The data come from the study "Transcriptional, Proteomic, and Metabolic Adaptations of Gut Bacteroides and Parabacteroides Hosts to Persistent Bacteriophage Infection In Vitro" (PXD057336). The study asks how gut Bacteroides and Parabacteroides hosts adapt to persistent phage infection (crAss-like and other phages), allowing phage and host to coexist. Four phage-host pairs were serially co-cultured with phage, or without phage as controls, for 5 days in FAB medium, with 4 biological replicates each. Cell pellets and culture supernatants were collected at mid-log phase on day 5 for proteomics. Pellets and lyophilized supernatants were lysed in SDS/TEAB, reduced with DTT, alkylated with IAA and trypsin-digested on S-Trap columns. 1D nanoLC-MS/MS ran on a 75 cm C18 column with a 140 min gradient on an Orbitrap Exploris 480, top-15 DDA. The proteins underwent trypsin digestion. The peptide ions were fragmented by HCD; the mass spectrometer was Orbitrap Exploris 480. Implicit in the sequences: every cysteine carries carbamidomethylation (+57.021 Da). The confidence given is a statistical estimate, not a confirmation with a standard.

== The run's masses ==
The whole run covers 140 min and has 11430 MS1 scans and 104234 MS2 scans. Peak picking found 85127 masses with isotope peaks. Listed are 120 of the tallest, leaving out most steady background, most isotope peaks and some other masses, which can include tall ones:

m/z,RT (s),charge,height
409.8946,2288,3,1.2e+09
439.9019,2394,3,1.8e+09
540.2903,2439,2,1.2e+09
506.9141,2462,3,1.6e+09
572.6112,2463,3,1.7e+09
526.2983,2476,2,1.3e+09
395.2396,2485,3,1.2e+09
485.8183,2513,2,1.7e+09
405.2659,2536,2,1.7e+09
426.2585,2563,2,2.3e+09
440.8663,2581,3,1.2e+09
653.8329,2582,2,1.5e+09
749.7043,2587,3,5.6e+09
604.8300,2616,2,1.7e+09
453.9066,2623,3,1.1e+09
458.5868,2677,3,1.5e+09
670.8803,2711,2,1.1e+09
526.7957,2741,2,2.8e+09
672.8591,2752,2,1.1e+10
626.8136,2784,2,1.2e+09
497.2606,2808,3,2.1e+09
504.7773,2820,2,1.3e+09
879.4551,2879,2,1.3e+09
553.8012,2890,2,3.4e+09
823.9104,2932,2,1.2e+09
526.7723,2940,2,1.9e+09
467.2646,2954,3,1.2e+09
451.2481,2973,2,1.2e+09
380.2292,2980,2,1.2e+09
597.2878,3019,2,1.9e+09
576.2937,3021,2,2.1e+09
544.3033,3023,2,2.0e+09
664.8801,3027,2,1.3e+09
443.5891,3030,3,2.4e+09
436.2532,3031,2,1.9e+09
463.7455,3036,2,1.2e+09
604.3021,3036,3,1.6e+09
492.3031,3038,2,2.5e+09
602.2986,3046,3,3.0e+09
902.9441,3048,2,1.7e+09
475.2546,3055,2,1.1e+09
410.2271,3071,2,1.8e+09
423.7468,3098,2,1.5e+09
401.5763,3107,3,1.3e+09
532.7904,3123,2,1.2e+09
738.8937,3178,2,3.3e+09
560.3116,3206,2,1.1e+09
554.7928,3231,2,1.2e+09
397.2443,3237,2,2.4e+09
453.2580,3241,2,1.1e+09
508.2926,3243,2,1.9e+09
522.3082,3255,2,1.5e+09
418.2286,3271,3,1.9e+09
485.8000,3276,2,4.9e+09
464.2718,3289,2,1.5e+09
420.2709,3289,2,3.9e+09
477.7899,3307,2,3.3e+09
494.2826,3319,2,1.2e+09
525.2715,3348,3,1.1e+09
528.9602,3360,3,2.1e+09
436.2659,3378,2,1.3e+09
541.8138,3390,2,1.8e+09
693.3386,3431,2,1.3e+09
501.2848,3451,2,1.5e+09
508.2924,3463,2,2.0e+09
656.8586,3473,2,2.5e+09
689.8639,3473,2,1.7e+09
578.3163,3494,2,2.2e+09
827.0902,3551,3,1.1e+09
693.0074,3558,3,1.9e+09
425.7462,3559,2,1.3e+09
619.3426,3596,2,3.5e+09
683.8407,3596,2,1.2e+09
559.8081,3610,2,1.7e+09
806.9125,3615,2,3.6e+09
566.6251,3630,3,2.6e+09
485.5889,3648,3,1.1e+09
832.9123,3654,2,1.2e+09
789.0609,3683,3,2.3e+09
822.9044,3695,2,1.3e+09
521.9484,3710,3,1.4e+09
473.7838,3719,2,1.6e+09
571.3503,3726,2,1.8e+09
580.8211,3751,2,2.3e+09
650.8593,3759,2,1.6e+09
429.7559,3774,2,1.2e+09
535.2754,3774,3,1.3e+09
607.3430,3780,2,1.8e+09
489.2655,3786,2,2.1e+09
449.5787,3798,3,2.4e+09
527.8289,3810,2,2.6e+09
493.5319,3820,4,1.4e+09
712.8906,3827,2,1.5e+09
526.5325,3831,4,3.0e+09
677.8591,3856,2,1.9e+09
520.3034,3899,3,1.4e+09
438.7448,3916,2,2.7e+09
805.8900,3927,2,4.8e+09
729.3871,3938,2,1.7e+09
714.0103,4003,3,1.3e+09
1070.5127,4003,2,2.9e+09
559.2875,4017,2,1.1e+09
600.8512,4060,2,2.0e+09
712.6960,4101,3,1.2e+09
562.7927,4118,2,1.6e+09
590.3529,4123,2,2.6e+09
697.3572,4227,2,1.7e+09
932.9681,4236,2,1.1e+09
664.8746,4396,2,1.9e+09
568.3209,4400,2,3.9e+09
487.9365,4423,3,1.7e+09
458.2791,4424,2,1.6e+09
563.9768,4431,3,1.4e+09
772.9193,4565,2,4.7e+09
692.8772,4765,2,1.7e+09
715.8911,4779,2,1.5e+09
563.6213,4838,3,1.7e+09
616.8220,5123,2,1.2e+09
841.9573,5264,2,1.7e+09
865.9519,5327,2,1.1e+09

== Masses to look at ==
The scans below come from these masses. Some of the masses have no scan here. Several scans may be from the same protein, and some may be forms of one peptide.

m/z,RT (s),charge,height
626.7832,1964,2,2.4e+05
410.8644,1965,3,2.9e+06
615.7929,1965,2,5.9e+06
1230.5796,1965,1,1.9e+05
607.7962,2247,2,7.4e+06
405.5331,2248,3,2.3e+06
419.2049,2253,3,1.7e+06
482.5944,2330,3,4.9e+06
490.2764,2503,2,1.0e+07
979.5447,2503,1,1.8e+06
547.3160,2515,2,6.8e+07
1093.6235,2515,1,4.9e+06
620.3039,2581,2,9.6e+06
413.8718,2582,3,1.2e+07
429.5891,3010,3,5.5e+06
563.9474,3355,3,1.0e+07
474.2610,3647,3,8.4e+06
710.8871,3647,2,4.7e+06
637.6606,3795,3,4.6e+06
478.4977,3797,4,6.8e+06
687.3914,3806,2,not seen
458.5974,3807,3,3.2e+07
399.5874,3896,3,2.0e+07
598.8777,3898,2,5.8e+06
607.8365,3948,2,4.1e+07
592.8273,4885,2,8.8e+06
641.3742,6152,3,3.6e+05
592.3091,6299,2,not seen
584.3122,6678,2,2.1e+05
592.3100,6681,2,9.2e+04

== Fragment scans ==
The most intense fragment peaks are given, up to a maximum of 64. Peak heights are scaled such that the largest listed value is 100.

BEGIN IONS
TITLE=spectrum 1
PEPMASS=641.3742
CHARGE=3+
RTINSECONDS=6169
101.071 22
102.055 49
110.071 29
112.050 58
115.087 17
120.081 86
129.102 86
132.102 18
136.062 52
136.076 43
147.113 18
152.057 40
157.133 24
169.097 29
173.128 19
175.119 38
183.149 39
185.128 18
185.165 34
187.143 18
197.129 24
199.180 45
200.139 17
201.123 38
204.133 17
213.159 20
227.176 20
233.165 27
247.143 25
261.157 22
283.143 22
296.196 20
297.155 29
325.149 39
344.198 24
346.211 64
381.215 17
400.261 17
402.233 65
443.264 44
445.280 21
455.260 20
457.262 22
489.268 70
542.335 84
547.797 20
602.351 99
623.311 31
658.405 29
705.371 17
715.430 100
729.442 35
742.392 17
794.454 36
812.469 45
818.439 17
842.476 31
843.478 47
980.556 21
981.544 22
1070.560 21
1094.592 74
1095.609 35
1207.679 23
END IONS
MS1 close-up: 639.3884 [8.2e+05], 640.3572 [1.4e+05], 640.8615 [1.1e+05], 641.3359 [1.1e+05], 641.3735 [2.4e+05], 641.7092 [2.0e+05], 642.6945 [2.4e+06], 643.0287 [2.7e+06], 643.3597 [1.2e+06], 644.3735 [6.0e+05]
ID: LFSIHTLPANILISPTGK (0.99)
Explained peaks: 110.071 immonium H, 120.081 immonium F, 129.102 y(1)-H2O, 147.113 y(1), 204.133 y(2), 233.165 a(2), 261.157 b(2), 402.233 y(4), 443.264 b(4)-H2O, 455.260 b(8)^2+, 489.268 y(5), 547.797 b(10)^2+, 602.351 y(6), 715.430 y(7), 794.454 b(7)-H2O, 812.469 b(7), 980.556 b(9), 1094.592 b(10), 1207.679 b(11)

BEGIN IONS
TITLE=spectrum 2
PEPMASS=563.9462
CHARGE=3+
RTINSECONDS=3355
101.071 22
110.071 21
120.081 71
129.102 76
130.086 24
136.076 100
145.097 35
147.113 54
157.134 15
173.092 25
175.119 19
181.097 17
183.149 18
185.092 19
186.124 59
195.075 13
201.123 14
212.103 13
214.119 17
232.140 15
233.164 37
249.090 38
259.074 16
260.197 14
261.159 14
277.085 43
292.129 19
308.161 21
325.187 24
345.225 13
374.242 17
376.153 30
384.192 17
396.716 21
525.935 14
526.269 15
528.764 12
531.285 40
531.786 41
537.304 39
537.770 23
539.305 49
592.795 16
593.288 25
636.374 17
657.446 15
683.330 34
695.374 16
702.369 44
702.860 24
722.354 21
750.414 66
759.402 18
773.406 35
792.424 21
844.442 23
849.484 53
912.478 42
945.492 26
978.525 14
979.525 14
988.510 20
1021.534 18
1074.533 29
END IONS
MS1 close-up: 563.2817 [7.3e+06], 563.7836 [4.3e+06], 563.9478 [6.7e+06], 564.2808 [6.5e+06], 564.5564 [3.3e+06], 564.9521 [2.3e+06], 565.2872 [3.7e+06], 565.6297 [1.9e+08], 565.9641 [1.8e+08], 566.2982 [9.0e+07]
ID: NPIYQETAAYGHLGR (0.90)
Explained peaks: 101.071 immonium Q, 110.071 immonium H, 136.076 immonium Y, 175.119 y(1), 195.075 b(2)-NH3, 212.103 b(2), 232.140 y(2), 292.129 internal AYG, 308.161 b(3)-NH3, 325.187 b(3), 345.225 y(3), 525.935 y(14)^3+, 526.269 y(14)^3+ iso1, 528.764 y(10)-H2O^2+, 537.770 y(10)^2+, 539.305 y(5), 592.795 y(11)-H2O^2+, 593.288 y(11)-NH3^2+, 683.330 y(12)^2+, 702.369 y(6), 773.406 y(7), 844.442 y(8), 945.492 y(9), 1074.533 y(10)
Likely co-fragmented peptide: M[Oxidation]EVNVYNIK, 2+, precursor 563.28. Ions: 147.113 y(1), 260.197 y(2), 277.085 b(2), 374.242 y(3), 376.153 b(3), 537.304 y(4), 636.374 y(5), 750.414 y(6), 849.484 y(7), 978.525 y(8)

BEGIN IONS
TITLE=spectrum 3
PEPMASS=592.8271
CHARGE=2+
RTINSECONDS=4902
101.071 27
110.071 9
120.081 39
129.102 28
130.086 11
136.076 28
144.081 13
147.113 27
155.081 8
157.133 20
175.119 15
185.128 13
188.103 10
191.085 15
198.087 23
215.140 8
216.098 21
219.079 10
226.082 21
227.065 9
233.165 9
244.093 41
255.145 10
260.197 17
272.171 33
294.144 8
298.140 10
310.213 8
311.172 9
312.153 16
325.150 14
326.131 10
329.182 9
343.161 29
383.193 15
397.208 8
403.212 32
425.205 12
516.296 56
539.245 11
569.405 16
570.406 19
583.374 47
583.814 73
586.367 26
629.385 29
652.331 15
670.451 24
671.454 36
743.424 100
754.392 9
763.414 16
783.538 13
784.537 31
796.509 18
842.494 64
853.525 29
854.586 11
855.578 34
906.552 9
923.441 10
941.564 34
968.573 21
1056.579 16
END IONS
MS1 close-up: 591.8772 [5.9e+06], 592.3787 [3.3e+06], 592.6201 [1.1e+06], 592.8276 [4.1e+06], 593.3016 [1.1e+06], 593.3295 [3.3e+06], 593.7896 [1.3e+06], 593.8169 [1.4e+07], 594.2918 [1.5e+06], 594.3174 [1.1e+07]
ID: QDVVNILMPR (0.99)
Explained peaks: 101.071 a(1), 175.119 y(1), 216.098 a(2), 226.082 b(2)-H2O, 227.065 b(2)-NH3, 244.093 b(2), 255.145 y(2)-NH3, 272.171 y(2), 325.150 b(3)-H2O, 326.131 b(3)-NH3, 343.161 b(3), 403.212 y(3), 425.205 b(4)-NH3, 516.296 y(4), 539.245 b(5)-NH3, 629.385 y(5), 652.331 b(6)-NH3, 743.424 y(6), 842.494 y(7), 941.564 y(8), 1056.579 y(9)
Likely co-fragmented peptide: QSLAITPIVLK, 2+, precursor 591.88. Ions: 147.113 y(1), 260.197 y(2), 329.182 b(3), 569.405 y(5), 670.451 y(6), 783.538 y(7)

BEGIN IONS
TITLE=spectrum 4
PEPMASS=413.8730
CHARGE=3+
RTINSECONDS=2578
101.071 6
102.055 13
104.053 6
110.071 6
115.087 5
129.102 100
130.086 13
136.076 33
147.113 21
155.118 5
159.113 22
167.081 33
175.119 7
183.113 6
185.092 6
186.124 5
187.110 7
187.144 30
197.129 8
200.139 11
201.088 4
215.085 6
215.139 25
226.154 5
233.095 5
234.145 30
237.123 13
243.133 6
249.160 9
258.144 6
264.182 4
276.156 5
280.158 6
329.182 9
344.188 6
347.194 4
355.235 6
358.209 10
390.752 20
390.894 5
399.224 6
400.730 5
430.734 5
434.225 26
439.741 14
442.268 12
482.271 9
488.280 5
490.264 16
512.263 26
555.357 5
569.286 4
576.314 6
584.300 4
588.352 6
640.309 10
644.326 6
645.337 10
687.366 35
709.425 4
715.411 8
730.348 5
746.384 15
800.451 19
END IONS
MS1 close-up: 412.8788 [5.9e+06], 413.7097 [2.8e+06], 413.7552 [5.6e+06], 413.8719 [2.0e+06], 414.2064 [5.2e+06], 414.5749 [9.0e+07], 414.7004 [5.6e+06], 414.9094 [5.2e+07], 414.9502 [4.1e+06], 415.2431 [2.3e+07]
ID: EMTYLRPDSK (0.99)
Explained peaks: 102.055 a(1), 104.053 immonium M, 129.102 y(1)-H2O, 130.086 y(1)-NH3, 136.076 immonium Y, 147.113 y(1), 233.095 a(2), 234.145 y(2), 358.209 y(6)^2+, 430.734 y(7)-H2O^2+, 439.741 y(7)^2+, 482.271 internal LRPD, 490.264 y(8)^2+, 715.411 y(6)

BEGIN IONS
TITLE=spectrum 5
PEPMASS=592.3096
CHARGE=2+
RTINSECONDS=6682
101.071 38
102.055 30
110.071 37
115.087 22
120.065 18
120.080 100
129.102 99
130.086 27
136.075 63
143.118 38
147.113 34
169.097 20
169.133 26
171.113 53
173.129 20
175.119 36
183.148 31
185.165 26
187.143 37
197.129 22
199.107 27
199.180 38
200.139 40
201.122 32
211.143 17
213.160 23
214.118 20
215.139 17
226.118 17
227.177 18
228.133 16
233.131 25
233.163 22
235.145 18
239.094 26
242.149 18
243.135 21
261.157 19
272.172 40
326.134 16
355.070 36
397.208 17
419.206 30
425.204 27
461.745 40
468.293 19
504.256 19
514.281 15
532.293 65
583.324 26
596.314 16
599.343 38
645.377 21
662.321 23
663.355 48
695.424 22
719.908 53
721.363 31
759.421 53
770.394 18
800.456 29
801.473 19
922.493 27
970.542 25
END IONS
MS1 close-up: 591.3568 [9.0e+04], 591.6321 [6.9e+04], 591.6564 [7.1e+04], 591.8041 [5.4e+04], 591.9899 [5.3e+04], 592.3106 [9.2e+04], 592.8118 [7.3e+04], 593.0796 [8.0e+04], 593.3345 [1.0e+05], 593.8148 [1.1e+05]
ID: [Gln->pyro-Glu]-QDVVNILM[Oxidation]PR (0.90)
Explained peaks: 101.071 immonium Q, 175.119 y(1), 272.172 y(2), 326.134 b(3), 397.208 a(4), 419.206 y(3), 425.204 b(4), 468.293 y(4)-CH4SO, 514.281 y(4)-H2O, 532.293 y(4), 645.377 y(5), 695.424 y(6)-CH4SO, 759.421 y(6)

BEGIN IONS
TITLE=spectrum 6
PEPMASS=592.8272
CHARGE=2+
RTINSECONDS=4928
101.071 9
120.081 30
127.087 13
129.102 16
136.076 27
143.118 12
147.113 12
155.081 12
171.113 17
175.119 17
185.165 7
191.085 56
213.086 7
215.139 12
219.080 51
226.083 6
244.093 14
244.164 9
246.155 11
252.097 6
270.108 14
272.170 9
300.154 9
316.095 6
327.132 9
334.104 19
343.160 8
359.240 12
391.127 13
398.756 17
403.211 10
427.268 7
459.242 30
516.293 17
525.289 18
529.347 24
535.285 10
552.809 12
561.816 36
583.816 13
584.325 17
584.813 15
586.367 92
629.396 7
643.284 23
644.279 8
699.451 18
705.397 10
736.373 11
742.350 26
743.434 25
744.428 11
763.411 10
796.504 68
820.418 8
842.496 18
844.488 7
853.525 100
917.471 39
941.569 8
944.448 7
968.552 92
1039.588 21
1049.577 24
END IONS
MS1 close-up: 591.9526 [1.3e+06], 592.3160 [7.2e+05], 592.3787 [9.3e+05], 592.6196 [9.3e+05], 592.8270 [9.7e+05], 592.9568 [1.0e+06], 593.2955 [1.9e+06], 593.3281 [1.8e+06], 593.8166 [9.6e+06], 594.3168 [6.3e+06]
Same precursor as scan 3 and at about the same time. The peaks in common include that scan's b(3), y(1), y(2), y(3), y(4), y(6), y(7) and y(8).
ID: QDVVNILMPR (0.90)
Explained peaks: 101.071 a(1), 175.119 y(1), 226.083 b(2)-H2O, 244.093 b(2), 272.170 y(2), 343.160 b(3), 403.211 y(3), 516.293 y(4), 583.816 precursor-H2O^2+, 743.434 y(6), 842.496 y(7), 941.569 y(8)
Likely co-fragmented peptide: M[Oxidation]ADGPLGGLLAR, 2+, precursor 593.82. Ions: 219.080 b(2), 246.155 y(2), 334.104 b(3), 359.240 y(3), 391.127 b(4), 529.347 y(5), 586.367 y(6), 699.451 y(7), 796.504 y(8), 853.525 y(9), 968.552 y(10), 1039.588 y(11)

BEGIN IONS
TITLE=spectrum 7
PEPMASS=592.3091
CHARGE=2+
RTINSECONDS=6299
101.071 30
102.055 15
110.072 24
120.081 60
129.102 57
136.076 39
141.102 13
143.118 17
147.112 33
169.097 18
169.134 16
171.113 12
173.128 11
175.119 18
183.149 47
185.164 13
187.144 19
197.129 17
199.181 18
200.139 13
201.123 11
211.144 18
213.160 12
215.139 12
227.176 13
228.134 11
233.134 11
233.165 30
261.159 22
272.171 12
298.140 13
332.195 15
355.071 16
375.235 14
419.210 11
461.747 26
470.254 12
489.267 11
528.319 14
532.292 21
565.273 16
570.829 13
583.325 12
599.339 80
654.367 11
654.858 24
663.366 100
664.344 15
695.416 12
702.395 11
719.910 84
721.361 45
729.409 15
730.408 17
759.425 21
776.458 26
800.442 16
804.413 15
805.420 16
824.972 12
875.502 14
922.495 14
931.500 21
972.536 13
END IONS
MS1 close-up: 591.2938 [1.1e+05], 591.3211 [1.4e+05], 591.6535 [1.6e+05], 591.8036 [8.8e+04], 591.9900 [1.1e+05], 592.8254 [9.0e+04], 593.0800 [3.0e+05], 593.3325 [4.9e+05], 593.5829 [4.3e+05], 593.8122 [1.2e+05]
Same precursor as scan 5, but 6 min earlier. The peaks in common include that scan's y(1), y(2), y(3), y(4) and y(6).
ID: [Gln->pyro-Glu]-QDVVNILM[Oxidation]PR (0.90)
Explained peaks: 101.071 immonium Q, 175.119 y(1), 272.171 y(2), 298.140 a(3), 419.210 y(3), 532.292 y(4), 759.425 y(6)
Likely co-fragmented peptide: LGHADAVGPILQGIARPVNDLSR, 4+, precursor 593.08. Ions: 171.113 b(2), 375.235 y(3), 565.273 b(6), 664.344 b(7), 721.361 b(8), 931.500 b(10)

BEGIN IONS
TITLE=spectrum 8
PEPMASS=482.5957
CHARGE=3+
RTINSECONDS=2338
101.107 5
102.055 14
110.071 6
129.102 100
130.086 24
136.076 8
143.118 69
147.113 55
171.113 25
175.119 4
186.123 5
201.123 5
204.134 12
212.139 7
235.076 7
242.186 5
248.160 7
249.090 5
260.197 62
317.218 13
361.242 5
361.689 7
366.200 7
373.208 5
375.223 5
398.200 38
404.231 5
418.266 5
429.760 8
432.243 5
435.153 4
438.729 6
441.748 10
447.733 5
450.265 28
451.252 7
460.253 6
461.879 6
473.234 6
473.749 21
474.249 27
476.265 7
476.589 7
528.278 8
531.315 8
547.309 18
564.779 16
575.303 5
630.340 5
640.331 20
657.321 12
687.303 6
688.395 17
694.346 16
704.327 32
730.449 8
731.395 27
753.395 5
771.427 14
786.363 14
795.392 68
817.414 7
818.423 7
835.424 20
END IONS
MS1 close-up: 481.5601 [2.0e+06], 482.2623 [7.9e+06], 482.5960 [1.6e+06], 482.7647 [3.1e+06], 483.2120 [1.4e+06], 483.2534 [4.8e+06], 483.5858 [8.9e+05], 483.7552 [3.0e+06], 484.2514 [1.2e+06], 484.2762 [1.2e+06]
ID: RIEEEEKVDIGK selected as M+1 (0.99)
Explained peaks: 101.107 immonium K, 102.055 immonium E, 129.102 y(1)-H2O, 130.086 y(1)-NH3, 147.113 y(1), 186.123 y(2)-H2O, 204.134 y(2), 317.218 y(3), 432.243 y(4), 476.589 precursor-NH3^3+, 528.278 b(4), 531.315 y(5), 564.779 b(9)^2+, 657.321 b(5), 771.427 y(7)-NH3, 786.363 b(6)

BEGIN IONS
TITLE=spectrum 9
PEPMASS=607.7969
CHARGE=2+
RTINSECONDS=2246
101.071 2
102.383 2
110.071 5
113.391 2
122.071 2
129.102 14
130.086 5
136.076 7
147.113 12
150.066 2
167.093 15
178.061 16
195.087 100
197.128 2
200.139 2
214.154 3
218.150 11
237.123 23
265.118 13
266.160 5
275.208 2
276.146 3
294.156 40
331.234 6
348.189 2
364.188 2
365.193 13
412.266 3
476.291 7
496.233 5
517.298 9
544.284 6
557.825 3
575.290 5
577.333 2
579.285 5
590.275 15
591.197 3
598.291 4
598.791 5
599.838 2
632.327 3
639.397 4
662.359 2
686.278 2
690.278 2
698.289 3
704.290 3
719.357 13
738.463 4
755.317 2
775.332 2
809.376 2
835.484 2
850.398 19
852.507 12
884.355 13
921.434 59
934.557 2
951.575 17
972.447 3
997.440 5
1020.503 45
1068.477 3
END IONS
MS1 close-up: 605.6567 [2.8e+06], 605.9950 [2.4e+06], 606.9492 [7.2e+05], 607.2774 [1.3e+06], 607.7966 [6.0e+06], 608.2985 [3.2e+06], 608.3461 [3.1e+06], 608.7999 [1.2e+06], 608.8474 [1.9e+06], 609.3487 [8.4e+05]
ID: GHVAMSDGEIAK (0.99)
Explained peaks: 110.071 immonium H, 129.102 y(1)-H2O, 130.086 y(1)-NH3, 147.113 y(1), 167.093 a(2), 195.087 b(2), 200.139 y(2)-H2O, 218.150 y(2), 266.160 a(3), 276.146 b(3)-H2O, 294.156 b(3), 331.234 y(3), 365.193 b(4), 496.233 b(5), 517.298 y(5), 579.285 y(11)^2+, 598.791 precursor-H2O^2+, 632.327 y(6), 698.289 b(7), 719.357 y(7), 755.317 b(8), 850.398 y(8), 884.355 b(9), 921.434 y(9), 997.440 b(10), 1020.503 y(10), 1068.477 b(11)
Likely co-fragmented peptide: TYVNVNIHKK, 2+, precursor 608.35. Ions: 265.118 b(2), 275.208 y(2), 364.188 b(3), 412.266 y(3), 639.397 y(5), 738.463 y(6), 852.507 y(7), 951.575 y(8)

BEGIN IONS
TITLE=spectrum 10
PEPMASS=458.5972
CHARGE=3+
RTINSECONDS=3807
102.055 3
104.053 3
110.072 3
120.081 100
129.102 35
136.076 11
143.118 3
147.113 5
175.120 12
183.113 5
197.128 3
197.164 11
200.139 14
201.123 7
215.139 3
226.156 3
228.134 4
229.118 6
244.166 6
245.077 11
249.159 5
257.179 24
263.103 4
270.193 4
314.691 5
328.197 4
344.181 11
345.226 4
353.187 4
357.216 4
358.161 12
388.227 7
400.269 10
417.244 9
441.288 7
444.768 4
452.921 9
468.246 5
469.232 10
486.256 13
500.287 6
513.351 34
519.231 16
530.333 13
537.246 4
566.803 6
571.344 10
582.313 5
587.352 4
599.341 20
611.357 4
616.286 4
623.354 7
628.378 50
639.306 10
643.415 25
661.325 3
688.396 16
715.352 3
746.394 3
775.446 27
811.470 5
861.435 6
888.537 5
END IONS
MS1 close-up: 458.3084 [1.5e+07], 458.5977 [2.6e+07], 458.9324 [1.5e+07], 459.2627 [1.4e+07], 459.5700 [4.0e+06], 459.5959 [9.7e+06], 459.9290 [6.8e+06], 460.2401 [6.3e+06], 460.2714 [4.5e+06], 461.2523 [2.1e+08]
ID: KIDELFDLRPK (0.99)
Explained peaks: 102.055 immonium E, 120.081 immonium F, 129.102 y(1)-H2O, 147.113 y(1), 201.123 internal ID-CO, 226.156 y(2)-H2O, 229.118 internal ID, 244.166 y(2), 245.077 internal DE, 257.179 y(4)^2+, 263.103 internal FD, 270.193 internal LR, 314.691 y(5)^2+, 357.216 b(3), 358.161 internal IDE, 388.227 y(6)^2+, 400.269 y(3), 444.768 y(7)^2+, 452.921 precursor-NH3^3+, 468.246 b(4)-H2O, 469.232 b(4)-NH3, 486.256 b(4), 500.287 y(8)-H2O^2+, 513.351 y(4), 566.803 y(9)^2+, 571.344 a(5), 582.313 b(5)-NH3, 599.341 b(5), 611.357 y(5)-NH3, 628.378 y(5), 775.446 y(6), 861.435 b(7), 888.537 y(7)

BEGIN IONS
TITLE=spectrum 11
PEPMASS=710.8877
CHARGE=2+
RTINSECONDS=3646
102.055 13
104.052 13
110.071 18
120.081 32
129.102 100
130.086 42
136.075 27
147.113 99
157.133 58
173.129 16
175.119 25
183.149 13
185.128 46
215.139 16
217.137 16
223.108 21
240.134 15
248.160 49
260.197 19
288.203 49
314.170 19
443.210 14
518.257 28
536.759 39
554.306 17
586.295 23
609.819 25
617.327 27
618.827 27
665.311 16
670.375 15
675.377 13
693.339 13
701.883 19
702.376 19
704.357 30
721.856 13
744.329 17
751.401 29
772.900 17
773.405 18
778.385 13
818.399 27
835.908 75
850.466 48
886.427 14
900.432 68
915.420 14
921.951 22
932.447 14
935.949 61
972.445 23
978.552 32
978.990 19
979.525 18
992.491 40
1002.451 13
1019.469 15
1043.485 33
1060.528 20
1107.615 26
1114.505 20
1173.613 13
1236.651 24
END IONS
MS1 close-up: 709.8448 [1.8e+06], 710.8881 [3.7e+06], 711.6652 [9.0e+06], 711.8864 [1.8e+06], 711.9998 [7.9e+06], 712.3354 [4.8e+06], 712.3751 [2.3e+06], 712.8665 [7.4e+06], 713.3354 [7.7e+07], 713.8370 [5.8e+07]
ID: ALEEKVENFITK (0.99)
Explained peaks: 102.055 immonium E, 120.081 immonium F, 129.102 y(1)-H2O, 130.086 y(1)-NH3, 147.113 y(1), 157.133 a(2), 185.128 b(2), 215.139 internal IT, 248.160 y(2), 314.170 b(3), 443.210 b(4), 554.306 y(9)^2+, 609.819 y(10)-H2O^2+, 618.827 y(10)^2+, 670.375 b(6), 675.377 y(11)^2+, 701.883 precursor-H2O^2+, 702.376 precursor-NH3^2+, 751.401 y(6), 850.466 y(7), 978.552 y(8), 1060.528 b(9), 1107.615 y(9), 1173.613 b(10), 1236.651 y(10)
Likely co-fragmented peptide: SYNIHELDAASNNSVDDIR, 3+, precursor 711.67. Ions: 175.119 y(1), 288.203 y(2), 518.257 y(4), 617.327 y(5), 704.357 y(6), 744.329 b(6), 818.399 y(7), 932.447 y(8), 972.445 b(8), 1019.469 y(9), 1043.485 b(9)

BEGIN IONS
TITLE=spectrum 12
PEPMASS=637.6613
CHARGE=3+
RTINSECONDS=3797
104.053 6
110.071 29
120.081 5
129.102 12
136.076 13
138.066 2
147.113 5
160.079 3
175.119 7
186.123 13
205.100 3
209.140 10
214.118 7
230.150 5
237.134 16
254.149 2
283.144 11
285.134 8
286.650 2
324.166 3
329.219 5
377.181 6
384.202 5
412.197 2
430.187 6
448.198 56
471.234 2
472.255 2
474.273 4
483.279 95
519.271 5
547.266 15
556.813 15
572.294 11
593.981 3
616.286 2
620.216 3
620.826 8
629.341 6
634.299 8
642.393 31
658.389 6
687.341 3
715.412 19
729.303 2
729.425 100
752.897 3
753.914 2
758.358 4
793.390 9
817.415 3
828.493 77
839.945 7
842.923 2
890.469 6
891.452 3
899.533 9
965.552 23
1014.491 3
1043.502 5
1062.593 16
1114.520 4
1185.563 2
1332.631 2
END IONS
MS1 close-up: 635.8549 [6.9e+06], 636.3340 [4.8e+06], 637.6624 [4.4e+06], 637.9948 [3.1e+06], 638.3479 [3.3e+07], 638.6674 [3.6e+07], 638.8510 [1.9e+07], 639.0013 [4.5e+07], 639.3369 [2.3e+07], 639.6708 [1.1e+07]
ID: MTGDLKDRPYMETLLK (0.90)
Explained peaks: 104.053 immonium M, 129.102 y(1)-H2O, 136.076 immonium Y, 147.113 y(1), 205.100 a(2), 593.981 y(15)^3+, 753.914 y(12)^2+, 839.945 y(14)^2+, 890.469 y(15)^2+, 1014.491 b(9)
Likely co-fragmented peptide: NVYAIGPTATIR, 2+, precursor 638.36. Ions: 175.119 y(1), 214.118 b(2), 377.181 b(3), 658.389 y(6), 715.412 y(7), 828.493 y(8), 899.533 y(9), 1062.593 y(10)

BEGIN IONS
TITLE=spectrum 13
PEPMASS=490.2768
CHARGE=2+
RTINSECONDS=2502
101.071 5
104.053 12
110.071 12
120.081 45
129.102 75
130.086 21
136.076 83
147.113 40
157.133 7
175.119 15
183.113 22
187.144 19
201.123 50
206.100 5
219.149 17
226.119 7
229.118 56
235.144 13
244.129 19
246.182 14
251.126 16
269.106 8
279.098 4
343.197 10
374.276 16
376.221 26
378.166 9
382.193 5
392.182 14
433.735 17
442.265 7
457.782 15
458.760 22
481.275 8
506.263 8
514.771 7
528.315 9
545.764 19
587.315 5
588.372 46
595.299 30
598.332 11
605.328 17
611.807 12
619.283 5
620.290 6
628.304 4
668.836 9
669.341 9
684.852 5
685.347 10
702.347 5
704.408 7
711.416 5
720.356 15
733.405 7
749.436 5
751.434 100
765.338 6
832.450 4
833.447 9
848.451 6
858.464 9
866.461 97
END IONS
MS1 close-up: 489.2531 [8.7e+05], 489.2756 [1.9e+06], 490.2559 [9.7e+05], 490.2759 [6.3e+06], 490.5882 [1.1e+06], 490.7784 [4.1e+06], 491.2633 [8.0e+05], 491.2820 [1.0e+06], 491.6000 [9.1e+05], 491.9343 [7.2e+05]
ID: LDYVDKVK (0.99)
Explained peaks: 129.102 y(1)-H2O, 130.086 y(1)-NH3, 136.076 immonium Y, 147.113 y(1), 201.123 a(2), 229.118 b(2), 244.129 internal DK, 246.182 y(2), 279.098 internal DY, 343.197 internal VDK, 374.276 y(3), 376.221 y(6)^2+, 378.166 internal DYV, 392.182 b(3), 433.735 y(7)^2+, 442.265 internal VDKV, 481.275 precursor-H2O^2+, 506.263 internal YVDK, 588.372 y(5), 751.434 y(6), 833.447 b(7), 848.451 y(7)-H2O, 866.461 y(7)

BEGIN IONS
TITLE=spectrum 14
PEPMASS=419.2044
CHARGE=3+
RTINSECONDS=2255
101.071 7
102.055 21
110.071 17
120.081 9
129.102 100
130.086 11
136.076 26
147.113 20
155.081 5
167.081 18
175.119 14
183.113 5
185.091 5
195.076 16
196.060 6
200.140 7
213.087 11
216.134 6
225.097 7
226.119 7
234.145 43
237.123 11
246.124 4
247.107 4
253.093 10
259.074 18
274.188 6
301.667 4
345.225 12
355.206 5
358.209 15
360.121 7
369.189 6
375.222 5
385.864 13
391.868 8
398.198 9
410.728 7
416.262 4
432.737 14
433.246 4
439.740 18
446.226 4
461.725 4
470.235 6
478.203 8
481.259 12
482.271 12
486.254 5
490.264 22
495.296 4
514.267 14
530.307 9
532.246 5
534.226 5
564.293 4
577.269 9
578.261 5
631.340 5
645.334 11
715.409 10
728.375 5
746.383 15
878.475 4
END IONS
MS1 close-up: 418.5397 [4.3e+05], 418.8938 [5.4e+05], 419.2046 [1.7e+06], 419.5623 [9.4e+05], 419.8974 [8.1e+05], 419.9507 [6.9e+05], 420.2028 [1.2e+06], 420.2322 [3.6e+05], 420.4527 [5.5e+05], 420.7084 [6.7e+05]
Against scan 4, this peptide measures about 15.99 Da heavier. Shared peaks include scan 4's y(1), y(2), y(6), y(6)^2+, y(7)^2+ and y(8)^2+.
ID: EM[Oxidation]TYLRPDSK (0.99)
Explained peaks: 102.055 a(1), 129.102 y(1)-H2O, 130.086 y(1)-NH3, 136.076 immonium Y, 147.113 y(1), 213.087 b(2)-CH4SO, 216.134 y(2)-H2O, 234.145 y(2), 259.074 b(2)-H2O, 301.667 y(5)^2+, 358.209 y(6)^2+, 360.121 b(3)-H2O, 369.189 internal RPD, 439.740 y(7)^2+, 446.226 y(4), 481.259 y(8)-H2O^2+, 482.271 internal LRPD, 490.264 y(8)^2+, 530.307 internal YLRP, 715.409 y(6), 746.383 b(6)-CH4SO, 878.475 y(7)

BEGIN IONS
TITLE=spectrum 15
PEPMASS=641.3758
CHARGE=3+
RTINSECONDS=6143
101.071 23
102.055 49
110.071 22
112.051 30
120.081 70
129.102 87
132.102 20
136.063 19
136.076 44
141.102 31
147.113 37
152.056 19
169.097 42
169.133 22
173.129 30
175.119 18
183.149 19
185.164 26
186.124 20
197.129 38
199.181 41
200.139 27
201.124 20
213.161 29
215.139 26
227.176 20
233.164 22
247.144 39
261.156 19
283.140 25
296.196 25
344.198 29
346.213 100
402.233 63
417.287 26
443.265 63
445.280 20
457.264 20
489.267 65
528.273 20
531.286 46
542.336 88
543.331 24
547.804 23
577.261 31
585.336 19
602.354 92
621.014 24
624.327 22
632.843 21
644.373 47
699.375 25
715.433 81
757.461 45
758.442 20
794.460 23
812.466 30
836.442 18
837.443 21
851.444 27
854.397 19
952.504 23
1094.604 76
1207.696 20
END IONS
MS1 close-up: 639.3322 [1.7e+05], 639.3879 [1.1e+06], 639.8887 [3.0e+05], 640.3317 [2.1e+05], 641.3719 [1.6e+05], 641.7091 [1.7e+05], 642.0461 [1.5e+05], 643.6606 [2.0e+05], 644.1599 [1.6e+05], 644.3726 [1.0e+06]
Same precursor as scan 1 and at about the same time. Recurring here: that scan's b(10), b(10)^2+, b(11), y(1), y(4), y(5), y(6) and y(7).
ID: LFSIHTLPANILISPTGK (0.99)
Explained peaks: 110.071 immonium H, 120.081 immonium F, 129.102 y(1)-H2O, 147.113 y(1), 186.124 y(2)-H2O, 233.164 a(2), 261.156 b(2), 283.140 internal PAN, 402.233 y(4), 443.265 b(4)-H2O, 489.267 y(5), 547.804 b(10)^2+, 602.354 y(6), 699.375 b(6), 715.433 y(7), 794.460 b(7)-H2O, 812.466 b(7), 1094.604 b(10), 1207.696 b(11)

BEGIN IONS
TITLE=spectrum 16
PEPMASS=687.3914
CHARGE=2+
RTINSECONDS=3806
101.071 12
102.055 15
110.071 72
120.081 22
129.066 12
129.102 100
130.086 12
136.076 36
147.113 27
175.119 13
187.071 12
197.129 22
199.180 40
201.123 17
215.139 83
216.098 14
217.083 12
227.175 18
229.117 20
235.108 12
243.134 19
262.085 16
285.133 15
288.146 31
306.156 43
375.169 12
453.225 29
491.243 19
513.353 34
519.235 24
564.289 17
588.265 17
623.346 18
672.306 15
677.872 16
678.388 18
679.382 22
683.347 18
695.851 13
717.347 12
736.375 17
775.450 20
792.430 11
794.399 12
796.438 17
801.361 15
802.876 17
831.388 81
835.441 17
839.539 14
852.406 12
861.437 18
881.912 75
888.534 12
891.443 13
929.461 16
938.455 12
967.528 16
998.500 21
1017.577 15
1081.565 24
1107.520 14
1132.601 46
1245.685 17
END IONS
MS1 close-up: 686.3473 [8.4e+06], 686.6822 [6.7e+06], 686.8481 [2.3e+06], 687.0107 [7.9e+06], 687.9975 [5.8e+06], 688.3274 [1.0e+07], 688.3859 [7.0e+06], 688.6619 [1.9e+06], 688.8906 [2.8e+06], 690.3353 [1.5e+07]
The same neutral mass as scan 10, in a different charge state and at about the same time. Shared peaks include that scan's b(7), y(1), y(4), y(6) and y(7).
ID: KIDELFDLRPK (0.98)
Explained peaks: 102.055 immonium E, 120.081 immonium F, 129.102 y(1)-H2O, 130.086 y(1)-NH3, 147.113 y(1), 513.353 y(4), 623.346 y(10)^2+, 678.388 precursor-H2O^2+, 775.450 y(6), 861.437 b(7), 888.534 y(7), 1017.577 y(8), 1132.601 y(9), 1245.685 y(10)

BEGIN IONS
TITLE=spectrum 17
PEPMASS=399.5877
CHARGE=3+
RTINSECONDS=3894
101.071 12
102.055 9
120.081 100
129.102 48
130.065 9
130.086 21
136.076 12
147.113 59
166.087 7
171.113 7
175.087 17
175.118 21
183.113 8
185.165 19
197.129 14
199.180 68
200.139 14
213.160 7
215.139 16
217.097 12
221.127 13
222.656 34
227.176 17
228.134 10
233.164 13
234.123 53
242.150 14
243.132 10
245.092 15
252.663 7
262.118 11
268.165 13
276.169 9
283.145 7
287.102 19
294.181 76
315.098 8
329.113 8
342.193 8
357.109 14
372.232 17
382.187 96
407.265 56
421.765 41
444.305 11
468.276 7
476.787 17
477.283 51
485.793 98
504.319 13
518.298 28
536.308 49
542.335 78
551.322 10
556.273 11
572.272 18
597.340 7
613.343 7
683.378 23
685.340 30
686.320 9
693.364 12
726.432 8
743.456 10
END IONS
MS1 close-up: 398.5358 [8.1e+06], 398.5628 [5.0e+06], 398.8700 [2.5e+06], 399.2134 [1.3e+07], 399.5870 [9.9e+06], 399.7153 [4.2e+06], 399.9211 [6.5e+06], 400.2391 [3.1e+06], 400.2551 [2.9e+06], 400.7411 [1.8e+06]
ID: ILQVLADIRR (0.99)
Explained peaks: 101.071 immonium Q, 175.118 y(1), 199.180 a(2), 222.656 y(3)^2+, 227.176 b(2), 372.232 y(6)^2+, 421.765 y(7)^2+, 444.305 y(3), 476.787 y(8)-H2O^2+, 477.283 y(8)-NH3^2+, 485.793 y(8)^2+, 542.335 y(9)^2+, 613.343 y(5)-NH3, 726.432 y(6)-NH3, 743.456 y(6)

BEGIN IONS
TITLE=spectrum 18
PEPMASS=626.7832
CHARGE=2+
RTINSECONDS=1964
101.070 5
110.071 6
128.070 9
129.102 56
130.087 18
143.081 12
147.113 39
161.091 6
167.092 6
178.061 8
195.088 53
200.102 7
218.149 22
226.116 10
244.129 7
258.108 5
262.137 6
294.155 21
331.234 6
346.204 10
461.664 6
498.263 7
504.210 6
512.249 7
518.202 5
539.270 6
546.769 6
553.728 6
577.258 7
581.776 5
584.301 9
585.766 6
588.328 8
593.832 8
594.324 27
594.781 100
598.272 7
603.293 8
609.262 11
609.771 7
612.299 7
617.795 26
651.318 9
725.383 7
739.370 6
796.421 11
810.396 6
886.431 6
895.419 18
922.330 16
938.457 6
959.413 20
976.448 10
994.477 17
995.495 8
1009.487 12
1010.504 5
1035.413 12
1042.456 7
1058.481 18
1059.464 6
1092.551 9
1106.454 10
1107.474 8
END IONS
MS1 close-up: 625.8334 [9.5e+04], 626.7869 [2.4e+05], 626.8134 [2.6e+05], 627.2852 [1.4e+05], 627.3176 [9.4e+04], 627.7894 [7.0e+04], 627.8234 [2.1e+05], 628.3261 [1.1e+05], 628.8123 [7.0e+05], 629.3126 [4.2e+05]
Against scan 9, this peptide measures about 37.97 Da heavier. The peaks in common include scan 9's b(2), b(3), y(1), y(2) and y(3). Shifted by that mass: scan 9's b(9) to 922.330, b(10) to 1035.413, b(11) to 1106.454, y(9) to 959.413, y(10) to 1058.481.
ID: GHVAM[Oxidation]SDGEIAK + a sodium ion in place of a proton (+21.982 Da) (site open) (0.90)
Explained peaks: 110.071 immonium H, 129.102 y(1)-H2O, 130.087 y(1)-NH3, 147.113 y(1), 167.092 a(2), 195.088 b(2), 218.149 y(2), 294.155 b(3), 331.234 y(3), 461.664 b(9)^2+, 518.202 b(10)^2+, 539.270 y(5), 553.728 b(11)^2+, 594.781 precursor-CH4SO^2+, 598.272 y(11)^2+, 922.330 b(9), 959.413 y(9), 994.477 y(10)-CH4SO, 1035.413 b(10), 1042.456 b(11)-CH4SO, 1058.481 y(10), 1106.454 b(11)

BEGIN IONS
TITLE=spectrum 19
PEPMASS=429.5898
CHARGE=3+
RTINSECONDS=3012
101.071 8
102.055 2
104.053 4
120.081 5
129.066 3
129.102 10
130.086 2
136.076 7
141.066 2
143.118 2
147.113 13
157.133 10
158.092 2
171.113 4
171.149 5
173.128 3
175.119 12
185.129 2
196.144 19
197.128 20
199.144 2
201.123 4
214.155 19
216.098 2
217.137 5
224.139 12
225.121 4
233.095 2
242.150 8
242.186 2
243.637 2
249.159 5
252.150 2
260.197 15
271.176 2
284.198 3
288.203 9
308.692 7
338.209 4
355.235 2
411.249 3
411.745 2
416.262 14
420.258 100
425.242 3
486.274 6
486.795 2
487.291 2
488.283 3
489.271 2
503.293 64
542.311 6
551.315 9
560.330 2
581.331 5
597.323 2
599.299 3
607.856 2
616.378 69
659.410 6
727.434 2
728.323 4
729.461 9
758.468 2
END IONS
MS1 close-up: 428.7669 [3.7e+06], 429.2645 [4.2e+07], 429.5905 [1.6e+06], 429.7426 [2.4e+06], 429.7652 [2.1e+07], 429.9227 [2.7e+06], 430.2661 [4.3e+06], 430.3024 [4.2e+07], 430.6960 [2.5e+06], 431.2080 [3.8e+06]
ID: AIEDKLKEIAR selected as M+1 (0.95)
Explained peaks: 102.055 immonium E, 157.133 a(2), 158.092 y(1)-NH3, 175.119 y(1), 185.129 b(2), 308.692 y(5)^2+, 486.795 y(8)^2+, 488.283 y(4), 542.311 y(9)-H2O^2+, 551.315 y(9)^2+, 607.856 y(10)^2+, 616.378 y(5), 729.461 y(6)

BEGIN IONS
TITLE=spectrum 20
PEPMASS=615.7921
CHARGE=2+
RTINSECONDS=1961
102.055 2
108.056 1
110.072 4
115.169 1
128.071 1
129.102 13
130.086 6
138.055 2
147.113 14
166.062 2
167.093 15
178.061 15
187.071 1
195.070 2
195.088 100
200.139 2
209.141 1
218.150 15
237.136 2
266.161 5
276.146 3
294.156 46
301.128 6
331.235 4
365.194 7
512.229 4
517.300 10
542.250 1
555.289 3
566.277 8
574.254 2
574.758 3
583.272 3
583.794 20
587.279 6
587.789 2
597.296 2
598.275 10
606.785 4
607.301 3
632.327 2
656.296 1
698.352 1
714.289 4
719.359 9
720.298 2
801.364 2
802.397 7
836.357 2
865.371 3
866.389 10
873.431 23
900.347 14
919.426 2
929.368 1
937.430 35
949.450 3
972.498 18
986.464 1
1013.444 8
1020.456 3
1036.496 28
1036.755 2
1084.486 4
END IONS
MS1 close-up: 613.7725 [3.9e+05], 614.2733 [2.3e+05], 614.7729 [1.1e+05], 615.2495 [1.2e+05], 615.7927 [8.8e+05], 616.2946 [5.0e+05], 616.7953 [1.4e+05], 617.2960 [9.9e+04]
Compared with scan 9, the neutral mass is about 15.99 Da heavier. Recurring here: that scan's b(3), b(4), y(1), y(2), y(3), y(5), y(6) and y(7). Moved by the same mass: that scan's b(5) to 512.229, b(7) to 714.289, b(9) to 900.347, b(10) to 1013.444, b(11) to 1084.486.
ID: GHVAM[Oxidation]SDGEIAK (0.99)
Explained peaks: 102.055 immonium E, 110.072 immonium H, 129.102 y(1)-H2O, 130.086 y(1)-NH3, 147.113 y(1), 167.093 a(2), 187.071 internal GE, 195.088 b(2), 200.139 y(2)-H2O, 209.141 internal HV-CO, 218.150 y(2), 237.136 internal HV, 266.161 a(3), 276.146 b(3)-H2O, 294.156 b(3), 331.235 y(3), 365.194 b(4), 512.229 b(5), 517.300 y(5), 583.794 precursor-CH4SO^2+, 587.279 y(11)^2+, 606.785 precursor-H2O^2+, 632.327 y(6), 714.289 b(7), 719.359 y(7), 802.397 y(8)-CH4SO, 836.357 b(9)-CH4SO, 866.389 y(8), 873.431 y(9)-CH4SO, 900.347 b(9), 919.426 y(9)-H2O, 937.430 y(9), 972.498 y(10)-CH4SO, 1013.444 b(10), 1036.496 y(10), 1084.486 b(11)

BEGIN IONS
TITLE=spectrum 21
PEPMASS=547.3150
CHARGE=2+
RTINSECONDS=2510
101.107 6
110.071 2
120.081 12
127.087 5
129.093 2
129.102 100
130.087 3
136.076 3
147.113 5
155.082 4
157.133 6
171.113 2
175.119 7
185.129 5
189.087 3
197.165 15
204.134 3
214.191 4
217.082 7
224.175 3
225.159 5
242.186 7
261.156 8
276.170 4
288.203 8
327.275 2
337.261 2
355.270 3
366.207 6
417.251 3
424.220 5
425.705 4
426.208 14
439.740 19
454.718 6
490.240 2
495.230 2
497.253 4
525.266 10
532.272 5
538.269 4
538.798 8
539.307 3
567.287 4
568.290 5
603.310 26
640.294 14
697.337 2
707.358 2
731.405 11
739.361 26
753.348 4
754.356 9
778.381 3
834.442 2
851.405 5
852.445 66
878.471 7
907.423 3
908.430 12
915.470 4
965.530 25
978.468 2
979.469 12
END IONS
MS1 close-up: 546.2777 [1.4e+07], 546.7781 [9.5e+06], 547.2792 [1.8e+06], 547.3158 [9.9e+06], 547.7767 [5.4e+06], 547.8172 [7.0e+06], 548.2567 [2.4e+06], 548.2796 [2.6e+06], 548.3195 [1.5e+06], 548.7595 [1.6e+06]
ID: KIIVDTYGGK (0.99)
Explained peaks: 101.107 a(1), 129.102 y(1)-H2O, 130.087 y(1)-NH3, 136.076 immonium Y, 147.113 y(1), 204.134 y(2), 214.191 a(2), 224.175 b(2)-H2O, 225.159 b(2)-NH3, 242.186 b(2), 261.156 y(3), 327.275 a(3), 337.261 b(3)-H2O, 355.270 b(3), 424.220 y(4), 525.266 y(5), 538.798 precursor-NH3^2+, 640.294 y(6), 739.361 y(7), 834.442 y(8)-H2O, 852.445 y(8), 965.530 y(9)
Likely co-fragmented peptide: TDFKADEIR, 2+, precursor 547.78. Ions: 175.119 y(1), 217.082 b(2), 288.203 y(2), 532.272 y(4), 603.310 y(5), 731.405 y(6), 878.471 y(7)

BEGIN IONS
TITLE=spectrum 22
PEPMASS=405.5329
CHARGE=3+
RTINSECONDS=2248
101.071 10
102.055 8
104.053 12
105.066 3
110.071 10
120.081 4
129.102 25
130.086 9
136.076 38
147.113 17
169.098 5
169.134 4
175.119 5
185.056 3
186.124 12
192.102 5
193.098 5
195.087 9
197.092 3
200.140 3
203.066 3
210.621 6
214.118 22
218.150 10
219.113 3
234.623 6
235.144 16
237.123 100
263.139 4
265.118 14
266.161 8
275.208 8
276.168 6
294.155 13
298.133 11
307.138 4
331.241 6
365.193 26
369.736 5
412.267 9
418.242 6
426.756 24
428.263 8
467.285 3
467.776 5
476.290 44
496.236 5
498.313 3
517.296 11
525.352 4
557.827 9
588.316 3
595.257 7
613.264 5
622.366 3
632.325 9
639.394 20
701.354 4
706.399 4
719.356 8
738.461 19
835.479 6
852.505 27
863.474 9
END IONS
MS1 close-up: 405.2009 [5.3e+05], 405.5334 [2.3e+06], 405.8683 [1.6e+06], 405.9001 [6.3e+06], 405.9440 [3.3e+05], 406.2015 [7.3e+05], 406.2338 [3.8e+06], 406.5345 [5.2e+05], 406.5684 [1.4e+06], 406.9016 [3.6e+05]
The same neutral mass as scan 9, at another charge and at about the same time. The peaks in common include that scan's b(3), b(4), b(5), y(1), y(2), y(5), y(6) and y(7).
ID: GHVAMSDGEIAK (0.99)
Explained peaks: 102.055 immonium E, 104.053 immonium M, 110.071 immonium H, 129.102 y(1)-H2O, 130.086 y(1)-NH3, 147.113 y(1), 195.087 b(2), 200.140 y(2)-H2O, 218.150 y(2), 266.161 a(3), 294.155 b(3), 365.193 b(4), 496.236 b(5), 517.296 y(5), 632.325 y(6), 719.356 y(7)
Likely co-fragmented peptide: TYVNVNIHKK, 3+, precursor 405.90. Ions: 265.118 b(2), 275.208 y(2), 412.267 y(3), 525.352 y(4), 639.394 y(5), 738.461 y(6), 852.505 y(7)

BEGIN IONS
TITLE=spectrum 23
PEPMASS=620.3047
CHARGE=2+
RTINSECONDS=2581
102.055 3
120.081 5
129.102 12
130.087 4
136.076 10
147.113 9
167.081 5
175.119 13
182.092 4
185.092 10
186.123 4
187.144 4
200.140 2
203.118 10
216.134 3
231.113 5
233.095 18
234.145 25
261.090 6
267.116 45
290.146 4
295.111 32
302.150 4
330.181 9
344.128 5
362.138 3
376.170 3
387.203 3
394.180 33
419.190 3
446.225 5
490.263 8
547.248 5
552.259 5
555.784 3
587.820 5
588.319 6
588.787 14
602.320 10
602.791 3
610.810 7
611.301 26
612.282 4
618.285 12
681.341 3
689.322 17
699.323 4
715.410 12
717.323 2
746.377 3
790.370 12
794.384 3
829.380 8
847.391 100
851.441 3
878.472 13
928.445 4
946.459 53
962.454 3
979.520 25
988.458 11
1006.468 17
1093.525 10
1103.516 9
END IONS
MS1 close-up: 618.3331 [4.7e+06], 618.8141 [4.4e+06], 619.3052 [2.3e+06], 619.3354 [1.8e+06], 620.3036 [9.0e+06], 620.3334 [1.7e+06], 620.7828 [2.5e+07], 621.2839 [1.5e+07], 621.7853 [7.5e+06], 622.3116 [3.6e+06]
Same neutral mass as scan 4, at another charge and at about the same time. Shared peaks include that scan's y(1), y(2), y(6) and y(8)^2+.
ID: EMTYLRPDSK (0.99)
Explained peaks: 102.055 a(1), 129.102 y(1)-H2O, 130.087 y(1)-NH3, 136.076 immonium Y, 147.113 y(1), 216.134 y(2)-H2O, 233.095 a(2), 234.145 y(2), 261.090 b(2), 344.128 b(3)-H2O, 362.138 b(3), 446.225 y(4), 490.263 y(8)^2+, 547.248 b(9)^2+, 555.784 y(9)^2+, 602.320 y(5), 611.301 precursor-H2O^2+, 715.410 y(6), 794.384 b(6), 878.472 y(7), 979.520 y(8), 988.458 b(8)-H2O, 1006.468 b(8), 1093.525 y(9)-NH3
Likely co-fragmented peptide: M[Oxidation]FVGTAAQEDR, 2+, precursor 620.78. Ions: 175.119 y(1), 290.146 y(2), 295.111 b(2), 394.180 b(3), 419.190 y(3), 618.285 y(5), 689.322 y(6), 790.370 y(7), 847.391 y(8), 946.459 y(9)

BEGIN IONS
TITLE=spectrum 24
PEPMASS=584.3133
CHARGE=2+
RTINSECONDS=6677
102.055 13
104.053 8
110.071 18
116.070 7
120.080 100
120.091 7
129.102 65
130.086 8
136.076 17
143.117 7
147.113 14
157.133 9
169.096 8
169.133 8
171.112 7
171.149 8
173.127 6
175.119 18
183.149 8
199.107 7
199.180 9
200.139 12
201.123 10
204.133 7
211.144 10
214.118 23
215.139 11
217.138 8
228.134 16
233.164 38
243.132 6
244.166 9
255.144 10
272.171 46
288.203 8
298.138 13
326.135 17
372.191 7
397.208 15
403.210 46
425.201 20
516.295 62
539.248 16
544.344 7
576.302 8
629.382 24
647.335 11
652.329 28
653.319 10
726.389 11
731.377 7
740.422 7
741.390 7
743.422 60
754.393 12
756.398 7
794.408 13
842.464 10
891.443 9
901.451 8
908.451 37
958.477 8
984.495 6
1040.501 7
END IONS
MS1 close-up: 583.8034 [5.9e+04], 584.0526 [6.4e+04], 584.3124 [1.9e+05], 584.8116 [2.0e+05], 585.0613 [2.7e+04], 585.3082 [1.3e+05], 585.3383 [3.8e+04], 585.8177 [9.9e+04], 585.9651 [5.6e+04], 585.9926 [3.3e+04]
Compared with scan 7, this peptide measures about 15.99 Da lighter. Shared peaks include scan 7's y(1) and y(2). Moved by the same mass: scan 7's y(3) to 403.210, y(4) to 516.295, y(6) to 743.422.
ID: [Gln->pyro-Glu]-QDVVNILMPR (0.99)
Explained peaks: 104.053 immonium M, 175.119 y(1), 255.144 y(2)-NH3, 272.171 y(2), 298.138 a(3), 326.135 b(3), 397.208 a(4), 403.210 y(3), 425.201 b(4), 516.295 y(4), 539.248 b(5), 629.382 y(5), 652.329 b(6), 726.389 y(6)-NH3, 743.422 y(6)

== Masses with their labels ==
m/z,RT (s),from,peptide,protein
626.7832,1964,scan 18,"GHVAM[Oxidation]SDGEIAK plus a sodium ion in place of a proton (+21.982 Da), site not determined",metK
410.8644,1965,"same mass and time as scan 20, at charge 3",GHVAM[Oxidation]SDGEIAK,metK
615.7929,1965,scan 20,GHVAM[Oxidation]SDGEIAK,metK
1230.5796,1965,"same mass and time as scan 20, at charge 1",GHVAM[Oxidation]SDGEIAK,metK
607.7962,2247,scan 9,GHVAMSDGEIAK,metK
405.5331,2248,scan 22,GHVAMSDGEIAK,metK
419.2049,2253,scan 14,EM[Oxidation]TYLRPDSK,metK
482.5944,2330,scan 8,RIEEEEKVDIGK selected as M+1,AhpC/TSA family protein (A0AB37MGD3)
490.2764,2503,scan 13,LDYVDKVK,metK
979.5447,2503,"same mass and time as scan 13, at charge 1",LDYVDKVK,metK
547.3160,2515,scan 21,KIIVDTYGGK,metK
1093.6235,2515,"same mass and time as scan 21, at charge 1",KIIVDTYGGK,metK
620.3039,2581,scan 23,EMTYLRPDSK,metK
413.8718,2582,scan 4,EMTYLRPDSK,metK
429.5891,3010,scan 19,AIEDKLKEIAR selected as M+1,AhpC/TSA family protein (A0AB37MGD3)
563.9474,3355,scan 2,NPIYQETAAYGHLGR,metK
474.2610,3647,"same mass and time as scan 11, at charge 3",ALEEKVENFITK,AhpC/TSA family protein (A0AB37MGD3)
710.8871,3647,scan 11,ALEEKVENFITK,AhpC/TSA family protein (A0AB37MGD3)
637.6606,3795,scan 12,MTGDLKDRPYMETLLK,AhpC/TSA family protein (A0AB37MGD3)
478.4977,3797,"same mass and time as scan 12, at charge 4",MTGDLKDRPYMETLLK,AhpC/TSA family protein (A0AB37MGD3)
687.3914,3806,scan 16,KIDELFDLRPK,metK
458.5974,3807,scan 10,KIDELFDLRPK,metK
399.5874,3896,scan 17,ILQVLADIRR,metK
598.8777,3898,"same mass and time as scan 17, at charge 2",ILQVLADIRR,metK
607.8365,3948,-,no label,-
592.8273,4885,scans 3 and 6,QDVVNILMPR,metK
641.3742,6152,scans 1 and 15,LFSIHTLPANILISPTGK,AhpC/TSA family protein (A0AB37MGD3)
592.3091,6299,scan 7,[Gln->pyro-Glu]-QDVVNILM[Oxidation]PR,metK
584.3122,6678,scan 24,[Gln->pyro-Glu]-QDVVNILMPR,metK
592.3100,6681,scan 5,[Gln->pyro-Glu]-QDVVNILM[Oxidation]PR,metK

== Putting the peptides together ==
- Scans 1, 8, 11, 12, 15 and 19: 5 peptides of AhpC/TSA family protein (DWZ32_02805, A0AB37MGD3, Bacteroides intestinalis). These scans cover residues 133-144, 177-204, 302-319 and 329-339 of its 344 residues.
- Scans 2, 3, 4, 5, 6, 7, 9, 10, 13, 14, 16, 17, 18, 20, 21, 22, 23 and 24: 8 peptides of S-adenosylmethionine synthase (metK, A0A3E4L376, Bacteroides intestinalis). These scans cover residues 144-153, 157-166, 218-227, 270-279, 343-365, 375-389 and 418-425 of its 430 residues.